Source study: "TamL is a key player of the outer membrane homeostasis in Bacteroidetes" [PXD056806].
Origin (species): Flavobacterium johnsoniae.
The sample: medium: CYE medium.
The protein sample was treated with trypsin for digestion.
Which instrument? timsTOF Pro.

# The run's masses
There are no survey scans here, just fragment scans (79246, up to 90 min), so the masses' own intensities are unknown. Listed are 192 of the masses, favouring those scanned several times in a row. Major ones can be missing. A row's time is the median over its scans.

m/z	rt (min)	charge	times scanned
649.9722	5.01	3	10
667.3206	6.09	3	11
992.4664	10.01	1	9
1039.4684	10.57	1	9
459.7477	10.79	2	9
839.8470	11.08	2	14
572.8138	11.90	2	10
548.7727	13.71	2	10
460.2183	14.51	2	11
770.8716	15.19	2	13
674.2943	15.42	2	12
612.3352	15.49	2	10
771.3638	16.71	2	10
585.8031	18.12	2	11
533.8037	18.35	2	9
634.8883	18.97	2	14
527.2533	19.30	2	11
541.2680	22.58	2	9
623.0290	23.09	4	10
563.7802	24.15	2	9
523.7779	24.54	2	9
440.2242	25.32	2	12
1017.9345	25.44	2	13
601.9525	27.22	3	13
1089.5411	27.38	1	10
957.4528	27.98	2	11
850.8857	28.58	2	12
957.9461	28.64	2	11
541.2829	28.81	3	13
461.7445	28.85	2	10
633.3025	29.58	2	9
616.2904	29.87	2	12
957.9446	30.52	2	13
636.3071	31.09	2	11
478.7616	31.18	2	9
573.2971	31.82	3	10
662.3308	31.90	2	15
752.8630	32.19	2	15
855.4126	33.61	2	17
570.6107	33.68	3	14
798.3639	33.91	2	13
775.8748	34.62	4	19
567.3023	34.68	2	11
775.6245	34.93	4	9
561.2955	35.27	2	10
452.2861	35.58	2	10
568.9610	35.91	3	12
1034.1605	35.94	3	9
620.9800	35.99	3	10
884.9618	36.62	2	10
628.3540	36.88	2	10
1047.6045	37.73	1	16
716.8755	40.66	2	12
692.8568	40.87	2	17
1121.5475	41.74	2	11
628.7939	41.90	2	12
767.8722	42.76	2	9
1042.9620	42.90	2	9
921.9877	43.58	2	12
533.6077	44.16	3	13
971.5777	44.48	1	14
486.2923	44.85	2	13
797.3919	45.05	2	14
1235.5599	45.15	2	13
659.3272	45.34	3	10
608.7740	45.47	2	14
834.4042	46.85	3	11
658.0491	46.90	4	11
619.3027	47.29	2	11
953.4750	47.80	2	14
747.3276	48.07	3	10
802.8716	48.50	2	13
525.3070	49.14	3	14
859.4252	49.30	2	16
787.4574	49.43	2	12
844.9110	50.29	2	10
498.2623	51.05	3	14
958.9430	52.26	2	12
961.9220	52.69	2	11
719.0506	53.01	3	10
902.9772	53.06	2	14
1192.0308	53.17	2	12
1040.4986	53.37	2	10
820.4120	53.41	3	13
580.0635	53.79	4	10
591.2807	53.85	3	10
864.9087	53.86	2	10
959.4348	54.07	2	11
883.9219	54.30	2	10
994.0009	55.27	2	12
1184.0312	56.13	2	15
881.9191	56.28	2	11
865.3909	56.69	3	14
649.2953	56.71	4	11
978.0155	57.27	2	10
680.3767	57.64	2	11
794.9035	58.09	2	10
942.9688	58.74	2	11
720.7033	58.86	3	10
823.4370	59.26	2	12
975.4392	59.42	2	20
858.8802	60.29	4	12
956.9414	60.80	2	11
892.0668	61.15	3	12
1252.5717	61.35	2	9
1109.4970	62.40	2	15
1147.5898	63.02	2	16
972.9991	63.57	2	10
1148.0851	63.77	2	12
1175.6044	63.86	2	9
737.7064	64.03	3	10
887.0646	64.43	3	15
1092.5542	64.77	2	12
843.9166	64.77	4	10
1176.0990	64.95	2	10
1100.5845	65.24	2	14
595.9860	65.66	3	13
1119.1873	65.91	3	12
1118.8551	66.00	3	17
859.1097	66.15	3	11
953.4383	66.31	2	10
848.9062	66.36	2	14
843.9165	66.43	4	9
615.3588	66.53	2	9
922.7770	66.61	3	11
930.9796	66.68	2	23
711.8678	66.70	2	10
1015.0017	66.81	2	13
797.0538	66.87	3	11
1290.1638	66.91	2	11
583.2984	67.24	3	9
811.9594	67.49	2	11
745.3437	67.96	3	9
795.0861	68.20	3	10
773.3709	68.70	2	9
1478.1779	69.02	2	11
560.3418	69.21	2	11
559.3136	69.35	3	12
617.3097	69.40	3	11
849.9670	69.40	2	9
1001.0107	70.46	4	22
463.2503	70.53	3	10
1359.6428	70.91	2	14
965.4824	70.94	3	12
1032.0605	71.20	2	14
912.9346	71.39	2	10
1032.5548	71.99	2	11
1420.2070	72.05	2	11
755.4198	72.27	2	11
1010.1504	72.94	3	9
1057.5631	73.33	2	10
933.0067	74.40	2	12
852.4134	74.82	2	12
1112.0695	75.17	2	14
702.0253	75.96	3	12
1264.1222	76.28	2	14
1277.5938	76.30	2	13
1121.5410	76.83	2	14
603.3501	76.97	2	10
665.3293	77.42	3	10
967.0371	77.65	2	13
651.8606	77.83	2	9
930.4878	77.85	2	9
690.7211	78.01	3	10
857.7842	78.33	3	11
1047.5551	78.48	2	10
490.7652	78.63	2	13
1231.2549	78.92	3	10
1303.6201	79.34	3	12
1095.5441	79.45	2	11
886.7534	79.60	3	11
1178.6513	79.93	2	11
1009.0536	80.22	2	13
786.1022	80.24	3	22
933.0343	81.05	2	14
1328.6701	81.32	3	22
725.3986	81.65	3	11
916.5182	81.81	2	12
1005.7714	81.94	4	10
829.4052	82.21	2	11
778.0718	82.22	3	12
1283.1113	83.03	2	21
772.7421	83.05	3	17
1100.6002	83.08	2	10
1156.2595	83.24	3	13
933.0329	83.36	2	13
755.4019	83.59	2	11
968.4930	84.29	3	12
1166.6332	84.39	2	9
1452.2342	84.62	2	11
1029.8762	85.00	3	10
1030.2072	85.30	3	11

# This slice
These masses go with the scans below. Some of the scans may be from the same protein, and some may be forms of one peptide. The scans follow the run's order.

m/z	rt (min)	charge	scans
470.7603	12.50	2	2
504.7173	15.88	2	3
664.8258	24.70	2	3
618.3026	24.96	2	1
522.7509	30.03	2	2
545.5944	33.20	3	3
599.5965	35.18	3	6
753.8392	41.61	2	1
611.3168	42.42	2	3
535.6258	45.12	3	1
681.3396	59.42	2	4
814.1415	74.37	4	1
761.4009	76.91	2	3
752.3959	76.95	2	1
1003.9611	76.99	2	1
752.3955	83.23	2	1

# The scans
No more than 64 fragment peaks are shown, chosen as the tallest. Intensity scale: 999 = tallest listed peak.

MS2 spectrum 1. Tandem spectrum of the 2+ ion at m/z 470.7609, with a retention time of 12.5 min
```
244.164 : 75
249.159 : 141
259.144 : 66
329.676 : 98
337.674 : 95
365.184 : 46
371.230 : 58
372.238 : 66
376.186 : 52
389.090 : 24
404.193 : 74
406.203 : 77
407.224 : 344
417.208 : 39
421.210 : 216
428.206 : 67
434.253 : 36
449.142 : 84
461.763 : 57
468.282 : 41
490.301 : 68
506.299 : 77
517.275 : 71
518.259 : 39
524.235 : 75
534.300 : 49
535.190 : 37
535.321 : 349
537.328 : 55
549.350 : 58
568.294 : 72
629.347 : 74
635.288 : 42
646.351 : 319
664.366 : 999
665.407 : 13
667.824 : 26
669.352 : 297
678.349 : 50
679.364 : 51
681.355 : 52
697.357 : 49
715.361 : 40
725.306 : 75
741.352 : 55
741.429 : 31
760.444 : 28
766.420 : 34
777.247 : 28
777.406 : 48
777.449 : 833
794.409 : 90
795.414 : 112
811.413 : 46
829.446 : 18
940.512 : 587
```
Rank 1: YLEKYPK, probability 0.99
Annotated peaks:
y2	244.164
a2	249.159
b2-H2O	259.144
int. LEK	371.230
b3	406.203
y3	407.224
int. EKY	421.210
precursor-H2O^2	461.763
a4	506.299
b4-NH3	517.275
int. EKYP	518.259
b4	534.300
y4	535.321
y5-H2O	646.351
y5	664.366
b5	697.357
y6	777.449
b6	794.409
precursor	940.512

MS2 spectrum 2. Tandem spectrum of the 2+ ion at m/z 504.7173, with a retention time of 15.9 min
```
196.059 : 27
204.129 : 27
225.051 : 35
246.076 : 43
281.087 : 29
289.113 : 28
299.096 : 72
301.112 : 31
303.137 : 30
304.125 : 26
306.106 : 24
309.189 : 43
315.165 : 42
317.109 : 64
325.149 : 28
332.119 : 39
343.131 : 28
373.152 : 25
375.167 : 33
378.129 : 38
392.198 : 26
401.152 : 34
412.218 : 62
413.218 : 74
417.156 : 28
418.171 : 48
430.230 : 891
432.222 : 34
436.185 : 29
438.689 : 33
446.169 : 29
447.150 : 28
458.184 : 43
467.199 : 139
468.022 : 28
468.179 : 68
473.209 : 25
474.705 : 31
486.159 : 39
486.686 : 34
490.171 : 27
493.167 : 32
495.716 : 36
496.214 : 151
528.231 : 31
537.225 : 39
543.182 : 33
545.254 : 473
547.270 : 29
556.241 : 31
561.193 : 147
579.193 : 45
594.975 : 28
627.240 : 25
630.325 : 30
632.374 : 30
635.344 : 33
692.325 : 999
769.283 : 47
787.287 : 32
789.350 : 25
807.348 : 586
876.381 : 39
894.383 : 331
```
Rank 1: GGSDFDPEGK, probability 0.99
Annotated peaks:
a4	289.113
b4-H2O	299.096
y3-H2O	315.165
b4	317.109
int. DFD	378.129
y4-H2O	412.218
y4	430.230
y8-H2O^2	438.689
b5-H2O	446.169
y9-H2O^2	467.199
precursor-H2O^2	495.716
y5-NH3	528.231
y5	545.254
b6-H2O	561.193
y6	692.325
b8-H2O	787.287
y7	807.348
y8	894.383

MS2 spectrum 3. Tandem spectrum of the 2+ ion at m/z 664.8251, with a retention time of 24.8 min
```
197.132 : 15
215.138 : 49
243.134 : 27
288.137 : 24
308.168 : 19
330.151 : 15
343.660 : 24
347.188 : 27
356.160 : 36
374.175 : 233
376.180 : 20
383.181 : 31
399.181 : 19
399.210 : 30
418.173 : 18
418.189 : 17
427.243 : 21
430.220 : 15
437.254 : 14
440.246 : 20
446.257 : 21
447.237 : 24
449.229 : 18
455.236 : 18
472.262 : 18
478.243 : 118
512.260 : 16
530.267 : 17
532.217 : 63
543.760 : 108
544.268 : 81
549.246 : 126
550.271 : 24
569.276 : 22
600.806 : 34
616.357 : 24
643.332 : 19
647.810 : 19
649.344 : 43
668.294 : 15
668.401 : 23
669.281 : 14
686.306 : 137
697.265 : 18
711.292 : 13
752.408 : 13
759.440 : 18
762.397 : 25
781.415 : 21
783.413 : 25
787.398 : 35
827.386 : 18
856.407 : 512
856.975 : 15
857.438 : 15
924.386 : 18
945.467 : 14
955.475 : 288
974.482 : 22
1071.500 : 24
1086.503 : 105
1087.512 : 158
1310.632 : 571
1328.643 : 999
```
Rank 1: EIMVGIHNQC[Carbamidomethyl]K, probability 0.99
Annotated peaks:
a2	215.138
b2	243.134
int. MVG	288.137
y5^2	343.660
b3-H2O	356.160
b3	374.175
y3-NH3	418.173
b4-H2O	455.236
y8^2	478.243
b5-H2O	512.260
b5	530.267
y4-NH3	532.217
y9^2	543.760
y4	549.246
y5-NH3	669.281
y5	686.306
b7-H2O	762.397
y7	856.407
y8	955.475
y9	1086.503
precursor	1328.643

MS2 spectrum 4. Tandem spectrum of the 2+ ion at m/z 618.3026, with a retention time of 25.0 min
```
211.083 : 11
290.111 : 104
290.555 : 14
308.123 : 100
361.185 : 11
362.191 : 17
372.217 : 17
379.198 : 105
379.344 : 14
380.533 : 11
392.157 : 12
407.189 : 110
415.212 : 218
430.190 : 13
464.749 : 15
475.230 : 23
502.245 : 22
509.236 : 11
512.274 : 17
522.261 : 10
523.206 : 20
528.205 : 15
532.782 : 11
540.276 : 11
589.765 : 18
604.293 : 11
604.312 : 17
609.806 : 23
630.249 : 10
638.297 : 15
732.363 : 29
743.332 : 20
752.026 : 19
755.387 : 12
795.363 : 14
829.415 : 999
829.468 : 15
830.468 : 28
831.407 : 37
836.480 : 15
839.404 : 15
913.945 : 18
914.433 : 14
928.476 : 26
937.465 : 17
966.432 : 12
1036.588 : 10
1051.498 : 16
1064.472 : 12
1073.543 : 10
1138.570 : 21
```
Rank 1: GSYVPQNSIDR, probability 0.90
Annotated peaks:
b3-H2O	290.111
b3	308.123
a4	379.198
b4	407.189
y7^2	415.212
int. NSID	430.190
y8^2	464.749
int. PQNSI	540.276
y5	604.312
y6	732.363
y7	829.415
y8	928.476
y9-H2O	1073.543

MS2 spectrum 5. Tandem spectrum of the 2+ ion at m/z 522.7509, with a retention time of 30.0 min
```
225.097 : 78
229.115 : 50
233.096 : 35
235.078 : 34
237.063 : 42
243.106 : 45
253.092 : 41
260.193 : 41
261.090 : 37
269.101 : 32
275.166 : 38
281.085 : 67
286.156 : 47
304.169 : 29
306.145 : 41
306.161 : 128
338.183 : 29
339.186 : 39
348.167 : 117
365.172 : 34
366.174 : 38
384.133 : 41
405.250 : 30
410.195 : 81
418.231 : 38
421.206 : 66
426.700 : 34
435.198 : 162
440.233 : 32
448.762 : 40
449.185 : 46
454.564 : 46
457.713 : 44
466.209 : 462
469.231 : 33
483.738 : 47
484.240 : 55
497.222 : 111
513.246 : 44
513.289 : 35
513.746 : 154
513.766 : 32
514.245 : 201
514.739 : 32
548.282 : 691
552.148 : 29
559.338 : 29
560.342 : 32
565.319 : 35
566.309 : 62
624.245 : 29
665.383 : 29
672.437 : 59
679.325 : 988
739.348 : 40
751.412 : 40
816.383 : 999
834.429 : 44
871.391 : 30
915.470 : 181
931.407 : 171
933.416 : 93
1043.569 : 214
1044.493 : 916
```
Rank 1: IDHMLEMR, probability 0.99
Annotated peaks:
int. DH-CO	225.097
b2	229.115
int. EM-CO	233.096
int. DH	253.092
int. EM	261.090
y2	306.161
a3	338.183
b3-H2O	348.167
b3	366.174
int. DHM	384.133
y3	435.198
y7^2	466.209
b4	497.222
precursor-H2O^2	513.746
precursor-NH3^2	514.245
y4	548.282
y5	679.325
b6	739.348
y6	816.383
y7	931.407
precursor	1044.493

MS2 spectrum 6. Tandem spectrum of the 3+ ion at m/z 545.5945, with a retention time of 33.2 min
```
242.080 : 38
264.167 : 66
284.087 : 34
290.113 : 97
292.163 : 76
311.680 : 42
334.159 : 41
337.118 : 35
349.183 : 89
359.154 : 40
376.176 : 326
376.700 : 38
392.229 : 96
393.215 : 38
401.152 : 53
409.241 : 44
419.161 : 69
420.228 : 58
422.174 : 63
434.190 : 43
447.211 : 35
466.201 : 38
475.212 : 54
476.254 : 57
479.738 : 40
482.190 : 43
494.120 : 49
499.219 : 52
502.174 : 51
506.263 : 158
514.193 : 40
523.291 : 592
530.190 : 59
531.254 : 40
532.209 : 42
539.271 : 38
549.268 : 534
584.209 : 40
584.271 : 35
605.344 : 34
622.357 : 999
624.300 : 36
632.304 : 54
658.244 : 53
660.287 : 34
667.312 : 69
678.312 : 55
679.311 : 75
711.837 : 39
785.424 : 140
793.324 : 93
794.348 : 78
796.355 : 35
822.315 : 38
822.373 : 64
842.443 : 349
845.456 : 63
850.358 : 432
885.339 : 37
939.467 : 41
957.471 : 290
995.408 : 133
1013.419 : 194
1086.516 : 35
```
Rank 1: KYGAEEDGYVNYVK, probability 0.99
Annotated peaks:
a2	264.167
b2	292.163
y5^2	311.680
b3	349.183
a4	392.229
y6^2	393.215
y3	409.241
b4	420.228
int. VNYV	476.254
y4-NH3	506.263
y4	523.291
b5-H2O	531.254
b5	549.268
y5	622.357
b6-H2O	660.287
b6	678.312
y6	785.424
b7	793.324
y7	842.443
b8	850.358
y8-H2O	939.467
y8	957.471
b9-H2O	995.408
b9	1013.419
y9	1086.516

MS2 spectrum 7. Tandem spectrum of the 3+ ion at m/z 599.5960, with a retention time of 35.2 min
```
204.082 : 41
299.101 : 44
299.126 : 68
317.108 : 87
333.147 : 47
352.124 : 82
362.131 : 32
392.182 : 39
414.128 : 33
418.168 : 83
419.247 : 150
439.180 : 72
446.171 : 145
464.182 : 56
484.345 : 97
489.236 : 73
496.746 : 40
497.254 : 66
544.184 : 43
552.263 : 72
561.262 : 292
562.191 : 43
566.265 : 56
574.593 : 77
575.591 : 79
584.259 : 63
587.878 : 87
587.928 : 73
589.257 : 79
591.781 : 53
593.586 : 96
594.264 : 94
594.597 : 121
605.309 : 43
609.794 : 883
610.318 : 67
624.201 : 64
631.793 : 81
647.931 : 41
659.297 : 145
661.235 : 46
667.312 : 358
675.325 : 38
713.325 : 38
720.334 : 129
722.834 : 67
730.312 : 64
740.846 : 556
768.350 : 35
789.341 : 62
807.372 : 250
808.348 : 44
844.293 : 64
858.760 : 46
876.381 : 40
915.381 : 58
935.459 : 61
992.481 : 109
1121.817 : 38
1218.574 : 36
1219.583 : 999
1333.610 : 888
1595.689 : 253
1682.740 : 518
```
Against scan 2, this peptide measures about 788.35 Da heavier. Shared peaks include that scan's b4. Moved by the same mass: that scan's y4 to 1218.574 (y11 here), y5 to 1333.610 (y12 here), y7 to 1595.689 (y14 here), y8 to 1682.740 (y15 here).
Rank 1: GGSDFDPEGKSDGEIMR, probability 0.99
Annotated peaks:
b4-H2O	299.101
b4	317.108
y3	419.247
b5-H2O	446.171
b5	464.182
y9^2	496.746
y10-H2O^2	552.263
y10^2	561.262
precursor-H2O^3	593.586
y5	605.309
y11^2	609.794
y12^2	667.312
y6	720.334
y13^2	740.846
y7-H2O	789.341
y7	807.372
y8	935.459
y9	992.481
y11	1218.574
y12	1333.610
y14	1595.689
y15	1682.740

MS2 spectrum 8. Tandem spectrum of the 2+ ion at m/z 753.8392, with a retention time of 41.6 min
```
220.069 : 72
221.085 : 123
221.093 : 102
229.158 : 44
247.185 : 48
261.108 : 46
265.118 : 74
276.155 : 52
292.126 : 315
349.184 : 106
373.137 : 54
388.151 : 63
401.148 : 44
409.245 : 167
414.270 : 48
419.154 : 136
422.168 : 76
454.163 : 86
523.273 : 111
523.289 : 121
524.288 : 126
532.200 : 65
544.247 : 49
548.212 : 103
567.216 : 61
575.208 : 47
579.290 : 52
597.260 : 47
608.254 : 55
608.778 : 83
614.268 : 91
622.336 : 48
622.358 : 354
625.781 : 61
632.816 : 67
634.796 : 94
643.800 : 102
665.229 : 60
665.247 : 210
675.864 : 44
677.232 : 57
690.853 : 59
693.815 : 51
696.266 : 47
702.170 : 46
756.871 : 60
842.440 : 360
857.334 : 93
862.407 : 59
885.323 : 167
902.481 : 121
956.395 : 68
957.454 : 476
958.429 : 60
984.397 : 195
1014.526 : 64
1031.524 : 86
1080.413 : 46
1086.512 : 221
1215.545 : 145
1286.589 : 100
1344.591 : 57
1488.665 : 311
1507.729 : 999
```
Relative to scan 6, the neutral mass is about 128.10 Da lighter. Shared peaks include scan 6's y3, y4, y5, y7 and y9. Shifted by that mass: scan 6's b4 to 292.126 (b3 here), b9 to 885.323 (b8 here).
Rank 1: YGAEEDGYVNYVK, probability 0.99
Annotated peaks:
b2	221.093
y2-NH3	229.158
b3	292.126
y3	409.245
y4	523.289
b5-H2O	532.200
y5	622.358
y11-H2O^2	634.796
y11^2	643.800
b6	665.247
y7	842.440
a8	857.334
b8	885.323
a9	956.395
b9	984.397
y9	1086.512
y10	1215.545
y11	1286.589

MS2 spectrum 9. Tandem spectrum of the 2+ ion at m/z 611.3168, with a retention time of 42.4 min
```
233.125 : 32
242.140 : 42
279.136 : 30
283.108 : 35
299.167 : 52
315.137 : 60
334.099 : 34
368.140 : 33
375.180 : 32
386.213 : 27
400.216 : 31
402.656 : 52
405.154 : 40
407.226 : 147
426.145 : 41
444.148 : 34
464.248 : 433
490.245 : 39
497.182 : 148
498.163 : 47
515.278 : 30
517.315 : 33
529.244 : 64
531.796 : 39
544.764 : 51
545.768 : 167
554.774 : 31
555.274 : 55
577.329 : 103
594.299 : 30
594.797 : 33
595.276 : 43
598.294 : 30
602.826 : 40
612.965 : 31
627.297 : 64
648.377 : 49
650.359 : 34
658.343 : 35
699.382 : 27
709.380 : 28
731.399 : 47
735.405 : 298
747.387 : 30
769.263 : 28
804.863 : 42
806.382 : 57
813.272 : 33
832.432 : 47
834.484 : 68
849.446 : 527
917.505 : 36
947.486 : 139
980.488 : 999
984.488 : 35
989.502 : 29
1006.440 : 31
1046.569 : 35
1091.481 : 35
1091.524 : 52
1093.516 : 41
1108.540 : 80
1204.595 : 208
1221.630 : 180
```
Rank 1: IQMNSAIGPYK, probability 0.99
Annotated peaks:
y3	407.226
y4	464.248
y10-H2O^2	545.768
y10^2	554.774
y5	577.329
b6-H2O	627.297
y6	648.377
y7	735.405
y8-NH3	832.432
y8	849.446
y9	980.488
y10-NH3	1091.524
y10	1108.540
precursor	1221.630

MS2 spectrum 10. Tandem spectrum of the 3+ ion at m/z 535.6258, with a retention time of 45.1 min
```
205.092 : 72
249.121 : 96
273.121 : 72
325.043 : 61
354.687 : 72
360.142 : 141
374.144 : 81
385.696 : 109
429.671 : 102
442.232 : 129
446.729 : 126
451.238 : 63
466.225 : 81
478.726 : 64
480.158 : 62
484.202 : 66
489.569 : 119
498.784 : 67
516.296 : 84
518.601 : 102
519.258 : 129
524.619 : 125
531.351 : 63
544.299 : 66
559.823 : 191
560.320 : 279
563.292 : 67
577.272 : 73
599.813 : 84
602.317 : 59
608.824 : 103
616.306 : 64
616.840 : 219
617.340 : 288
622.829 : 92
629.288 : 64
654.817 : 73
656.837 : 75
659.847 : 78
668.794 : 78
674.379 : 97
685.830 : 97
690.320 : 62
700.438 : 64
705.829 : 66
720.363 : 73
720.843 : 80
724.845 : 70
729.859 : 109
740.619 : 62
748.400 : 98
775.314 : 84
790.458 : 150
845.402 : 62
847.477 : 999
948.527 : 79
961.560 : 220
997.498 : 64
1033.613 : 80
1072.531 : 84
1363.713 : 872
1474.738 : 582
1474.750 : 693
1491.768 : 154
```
Compared with scan 9, this peptide measures about 383.24 Da heavier. Moved by the same mass: scan 9's y3 to 790.458 (y7 here), y4 to 847.477 (y8 here), y9 to 1363.713 (y13 here), y10 to 1491.768 (y14 here).
Rank 1: IQMNSAIGPYKGGIR, probability 0.99
Annotated peaks:
int. NSA	273.121
y10^2	516.296
y11^2	559.823
b11^2	602.317
y12^2	616.840
y12^2+i	617.340
y7	790.458
y8	847.477
y13	1363.713
y14-NH3	1474.750
y14	1491.768

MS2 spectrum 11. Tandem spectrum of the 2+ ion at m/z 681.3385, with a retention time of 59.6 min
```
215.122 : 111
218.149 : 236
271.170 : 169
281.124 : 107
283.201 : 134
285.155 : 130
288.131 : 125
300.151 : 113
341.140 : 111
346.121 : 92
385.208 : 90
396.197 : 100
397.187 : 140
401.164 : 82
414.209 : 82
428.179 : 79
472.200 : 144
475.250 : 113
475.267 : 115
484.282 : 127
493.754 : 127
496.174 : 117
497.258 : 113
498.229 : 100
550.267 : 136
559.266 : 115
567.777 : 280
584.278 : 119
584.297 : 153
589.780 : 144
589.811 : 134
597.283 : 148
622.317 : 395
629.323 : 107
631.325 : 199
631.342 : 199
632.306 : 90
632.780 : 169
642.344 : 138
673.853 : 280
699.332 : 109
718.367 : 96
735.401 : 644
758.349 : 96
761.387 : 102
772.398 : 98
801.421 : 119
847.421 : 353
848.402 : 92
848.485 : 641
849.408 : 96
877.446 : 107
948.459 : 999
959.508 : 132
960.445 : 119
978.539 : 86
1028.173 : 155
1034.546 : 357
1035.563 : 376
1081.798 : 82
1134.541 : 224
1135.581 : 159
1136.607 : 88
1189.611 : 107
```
Rank 1: LNWTSEEVDLR, probability 0.90
Annotated peaks:
b3-H2O	396.197
b3-NH3	397.187
b3	414.209
y4-H2O	484.282
b4-H2O	497.258
b4-NH3	498.229
y9-NH3^2	559.266
y9^2	567.777
b5-H2O	584.278
y5	631.342
y7	847.421
y8	948.459
y9	1134.541

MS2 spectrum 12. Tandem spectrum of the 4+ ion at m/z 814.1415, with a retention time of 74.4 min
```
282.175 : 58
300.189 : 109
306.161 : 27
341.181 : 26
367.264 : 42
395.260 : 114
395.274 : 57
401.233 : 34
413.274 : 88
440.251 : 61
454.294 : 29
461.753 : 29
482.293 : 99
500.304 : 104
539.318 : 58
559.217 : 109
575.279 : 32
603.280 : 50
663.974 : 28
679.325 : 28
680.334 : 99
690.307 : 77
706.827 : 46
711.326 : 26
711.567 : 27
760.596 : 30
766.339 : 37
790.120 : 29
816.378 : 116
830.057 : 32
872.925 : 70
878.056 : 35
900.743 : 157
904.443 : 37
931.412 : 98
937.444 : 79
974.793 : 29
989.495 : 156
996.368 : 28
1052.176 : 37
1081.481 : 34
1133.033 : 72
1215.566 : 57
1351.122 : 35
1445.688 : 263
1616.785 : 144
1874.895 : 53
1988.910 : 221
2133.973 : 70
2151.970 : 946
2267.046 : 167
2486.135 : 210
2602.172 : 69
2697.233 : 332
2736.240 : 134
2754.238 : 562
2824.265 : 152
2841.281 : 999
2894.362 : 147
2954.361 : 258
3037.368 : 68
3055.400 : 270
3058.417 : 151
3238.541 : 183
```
Relative to scan 5, this peptide measures about 2209.05 Da heavier. The peaks in common include scan 5's y2, y5, y6 and y7.
Rank 1: VVTLSGPDGYIYDEEGISGEKIDHMLEMR, probability 0.99
Annotated peaks:
b3	300.189
y2	306.161
b4-H2O	395.260
b4	413.274
b5-H2O	482.293
b5	500.304
b6-H2O	539.318
y5	679.325
y6	816.378
y15^2	872.925
y7	931.412
y16^2	937.444
b10	989.495
y28^3	1052.176
y19^2	1133.033
y12	1445.688
y17	1988.910
y18-H2O	2133.973
y18	2151.970
y23	2697.233
y24-H2O	2736.240
y24	2754.238
y25-NH3	2824.265
y25	2841.281
y26	2954.361
y27-H2O	3037.368
y27	3055.400

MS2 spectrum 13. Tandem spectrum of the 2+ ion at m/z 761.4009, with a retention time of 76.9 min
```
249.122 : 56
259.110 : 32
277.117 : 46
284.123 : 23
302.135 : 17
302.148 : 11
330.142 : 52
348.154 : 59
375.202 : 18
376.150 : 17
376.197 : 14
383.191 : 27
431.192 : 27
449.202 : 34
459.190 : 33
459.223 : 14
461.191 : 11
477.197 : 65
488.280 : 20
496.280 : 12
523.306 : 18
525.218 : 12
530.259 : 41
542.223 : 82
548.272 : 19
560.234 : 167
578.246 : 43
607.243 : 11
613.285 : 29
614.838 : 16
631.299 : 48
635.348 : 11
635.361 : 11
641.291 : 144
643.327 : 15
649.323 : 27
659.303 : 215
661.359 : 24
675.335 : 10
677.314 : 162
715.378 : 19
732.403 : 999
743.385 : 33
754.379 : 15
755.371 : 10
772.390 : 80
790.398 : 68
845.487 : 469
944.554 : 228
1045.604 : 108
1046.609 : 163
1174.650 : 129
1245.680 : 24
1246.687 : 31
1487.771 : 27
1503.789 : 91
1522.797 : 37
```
Rank 1: EFAETVIPFIAER, probability 0.99
Annotated peaks:
a2	249.122
b2-H2O	259.110
b2	277.117
int. AET-H2O	284.123
int. AET	302.135
b3-H2O	330.142
b3	348.154
y3	375.202
a4	449.202
b4-H2O	459.190
b4	477.197
y4	488.280
y9^2	523.306
b5-H2O	560.234
b5	578.246
y11-NH3^2	614.838
y5	635.348
a6	649.323
b6-H2O	659.303
b6	677.314
y6-NH3	715.378
y6	732.403
b7-H2O	772.390
b7	790.398
y7	845.487
y8	944.554
y9	1045.604
y10	1174.650
y11	1245.680
y11+i	1246.687

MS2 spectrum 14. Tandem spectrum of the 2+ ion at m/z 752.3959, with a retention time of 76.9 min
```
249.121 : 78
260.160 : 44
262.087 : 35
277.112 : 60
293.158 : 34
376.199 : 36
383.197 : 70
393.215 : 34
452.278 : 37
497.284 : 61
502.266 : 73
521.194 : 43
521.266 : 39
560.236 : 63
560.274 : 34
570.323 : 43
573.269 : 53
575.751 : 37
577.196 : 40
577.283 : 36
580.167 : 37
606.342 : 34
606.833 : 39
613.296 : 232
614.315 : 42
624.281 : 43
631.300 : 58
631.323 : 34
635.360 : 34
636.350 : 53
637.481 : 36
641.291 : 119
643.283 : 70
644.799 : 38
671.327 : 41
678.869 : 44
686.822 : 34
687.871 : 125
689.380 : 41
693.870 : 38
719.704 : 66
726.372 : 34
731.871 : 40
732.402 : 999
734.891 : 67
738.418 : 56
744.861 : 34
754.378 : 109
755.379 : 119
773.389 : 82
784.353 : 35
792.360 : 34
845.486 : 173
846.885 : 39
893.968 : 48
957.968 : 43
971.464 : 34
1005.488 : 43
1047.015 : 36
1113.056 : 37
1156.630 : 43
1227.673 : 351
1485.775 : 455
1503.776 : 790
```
Against scan 13, this peptide measures about 18.01 Da lighter. Recurring here: that scan's y5, y6 and y7. Moved by the same mass: that scan's b5 to 560.236, y10 to 1156.630, y11 to 1227.673.
Rank 1: EFAET[Dehydrated]VIPFIAER, probability 0.65; else EFAE[Dehydrated]TVIPFIAER, probability 0.25
Positional isomers that this scan does not fully resolve.
Annotated peaks, taking the likeliest candidate:
a2	249.121
b5	560.236
y5	635.360
b6-H2O	641.291
y12-H2O^2	678.869
y12^2	687.871
y6	732.402
b7-H2O	754.378
y7	845.486
y10	1156.630
y11	1227.673
precursor	1503.776

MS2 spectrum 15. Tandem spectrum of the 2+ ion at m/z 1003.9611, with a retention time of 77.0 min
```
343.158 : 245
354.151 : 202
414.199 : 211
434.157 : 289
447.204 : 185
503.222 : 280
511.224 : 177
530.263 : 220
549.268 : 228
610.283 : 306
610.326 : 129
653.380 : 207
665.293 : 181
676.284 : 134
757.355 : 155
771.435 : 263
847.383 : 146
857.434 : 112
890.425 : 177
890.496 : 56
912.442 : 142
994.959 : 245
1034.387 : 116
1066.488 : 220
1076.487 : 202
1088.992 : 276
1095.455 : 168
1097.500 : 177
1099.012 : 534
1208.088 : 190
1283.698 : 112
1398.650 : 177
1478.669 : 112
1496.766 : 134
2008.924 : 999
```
Rank 1: VDAGADYVVTQMFFDNSK, probability 0.90
Annotated peaks:
b4	343.158
b5	414.199
y5	610.283
y6	757.355
b9	890.425
precursor-H2O^2	994.959

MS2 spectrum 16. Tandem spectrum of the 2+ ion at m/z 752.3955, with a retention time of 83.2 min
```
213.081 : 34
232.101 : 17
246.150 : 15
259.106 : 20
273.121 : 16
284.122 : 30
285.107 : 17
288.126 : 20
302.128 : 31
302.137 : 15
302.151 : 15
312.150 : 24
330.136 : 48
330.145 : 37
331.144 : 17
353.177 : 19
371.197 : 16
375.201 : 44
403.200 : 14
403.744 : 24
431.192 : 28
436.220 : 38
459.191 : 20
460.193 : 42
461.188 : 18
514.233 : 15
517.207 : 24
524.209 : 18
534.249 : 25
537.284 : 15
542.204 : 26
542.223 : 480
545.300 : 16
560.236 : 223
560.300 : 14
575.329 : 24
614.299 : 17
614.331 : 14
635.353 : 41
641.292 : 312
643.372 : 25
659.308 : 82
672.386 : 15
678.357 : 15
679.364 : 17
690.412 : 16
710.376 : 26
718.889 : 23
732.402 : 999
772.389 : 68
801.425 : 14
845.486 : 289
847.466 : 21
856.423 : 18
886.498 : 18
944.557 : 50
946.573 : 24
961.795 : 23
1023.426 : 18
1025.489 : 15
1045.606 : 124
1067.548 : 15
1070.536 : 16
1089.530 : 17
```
Relative to scan 13, this peptide measures about 18.01 Da lighter. Recurring here: scan 13's y3, y5, y6, y7, y8 and y9. Shifted by that mass: that scan's b2 to 259.106, b3 to 330.145, b4 to 459.191, b5 to 560.236, b6 to 659.308.
Rank 1: [Glu->pyro-Glu]-EFAETVIPFIAER, probability 0.75
Annotated peaks:
b2	259.106
int. AET-H2O	284.122
int. AET	302.137
a3	302.151
b3	330.145
y3	375.201
a4	431.192
b4	459.191
b5-H2O	542.223
b5	560.236
y11-H2O^2	614.331
y5	635.353
b6-H2O	641.292
b6	659.308
y6	732.402
b7	772.389
y7	845.486
y8	944.557
y9	1045.606

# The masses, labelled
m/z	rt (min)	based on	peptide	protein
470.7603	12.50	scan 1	YLEKYPK	Glutamate dehydrogenase (A0A1M5S3S6)
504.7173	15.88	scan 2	GGSDFDPEGK	Glutamate dehydrogenase (A0A1M5S3S6)
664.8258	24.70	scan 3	EIMVGIHNQC[Carbamidomethyl]K	Glutamate dehydrogenase (A0A1M5S3S6)
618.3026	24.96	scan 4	GSYVPQNSIDR	Transcriptional regulator, LacI family (A0A1M6QD13)
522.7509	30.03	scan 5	IDHMLEMR	Glutamate dehydrogenase (A0A1M5S3S6)
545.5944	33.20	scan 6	KYGAEEDGYVNYVK	Glutamate dehydrogenase (A0A1M5S3S6)
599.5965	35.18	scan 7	GGSDFDPEGKSDGEIMR	Glutamate dehydrogenase (A0A1M5S3S6)
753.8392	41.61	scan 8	YGAEEDGYVNYVK	Glutamate dehydrogenase (A0A1M5S3S6)
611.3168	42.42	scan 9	IQMNSAIGPYK	Glutamate dehydrogenase (A0A1M5S3S6)
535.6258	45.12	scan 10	IQMNSAIGPYKGGIR	Glutamate dehydrogenase (A0A1M5S3S6)
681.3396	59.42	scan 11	LNWTSEEVDLR	Glutamate dehydrogenase (A0A1M5S3S6)
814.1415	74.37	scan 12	VVTLSGPDGYIYDEEGISGEKIDHMLEMR	Glutamate dehydrogenase (A0A1M5S3S6)
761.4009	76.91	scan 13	EFAETVIPFIAER	Glutamate dehydrogenase (A0A1M5S3S6)
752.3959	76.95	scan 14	EFAET[Dehydrated]VIPFIAER (site uncertain)	Glutamate dehydrogenase (A0A1M5S3S6)
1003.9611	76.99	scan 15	VDAGADYVVTQMFFDNSK	Methylenetetrahydrofolate reductase (A0A1M6QZE5)
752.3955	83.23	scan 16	[Glu->pyro-Glu]-EFAETVIPFIAER (uncertain)	Glutamate dehydrogenase (A0A1M5S3S6), if the peptide is right

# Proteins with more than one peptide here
- Scans 1, 2, 3, 5, 6, 7, 8, 9, 10, 11, 12, 13 and 14: 12 peptides of Glutamate dehydrogenase (SAMN05444388_109106, A0A1M5S3S6). These scans cover residues 28-40, 80-94, 127-143, 256-284, 294-300, 390-400 and 403-427 of its 447 residues. Scan 16 may belong here too.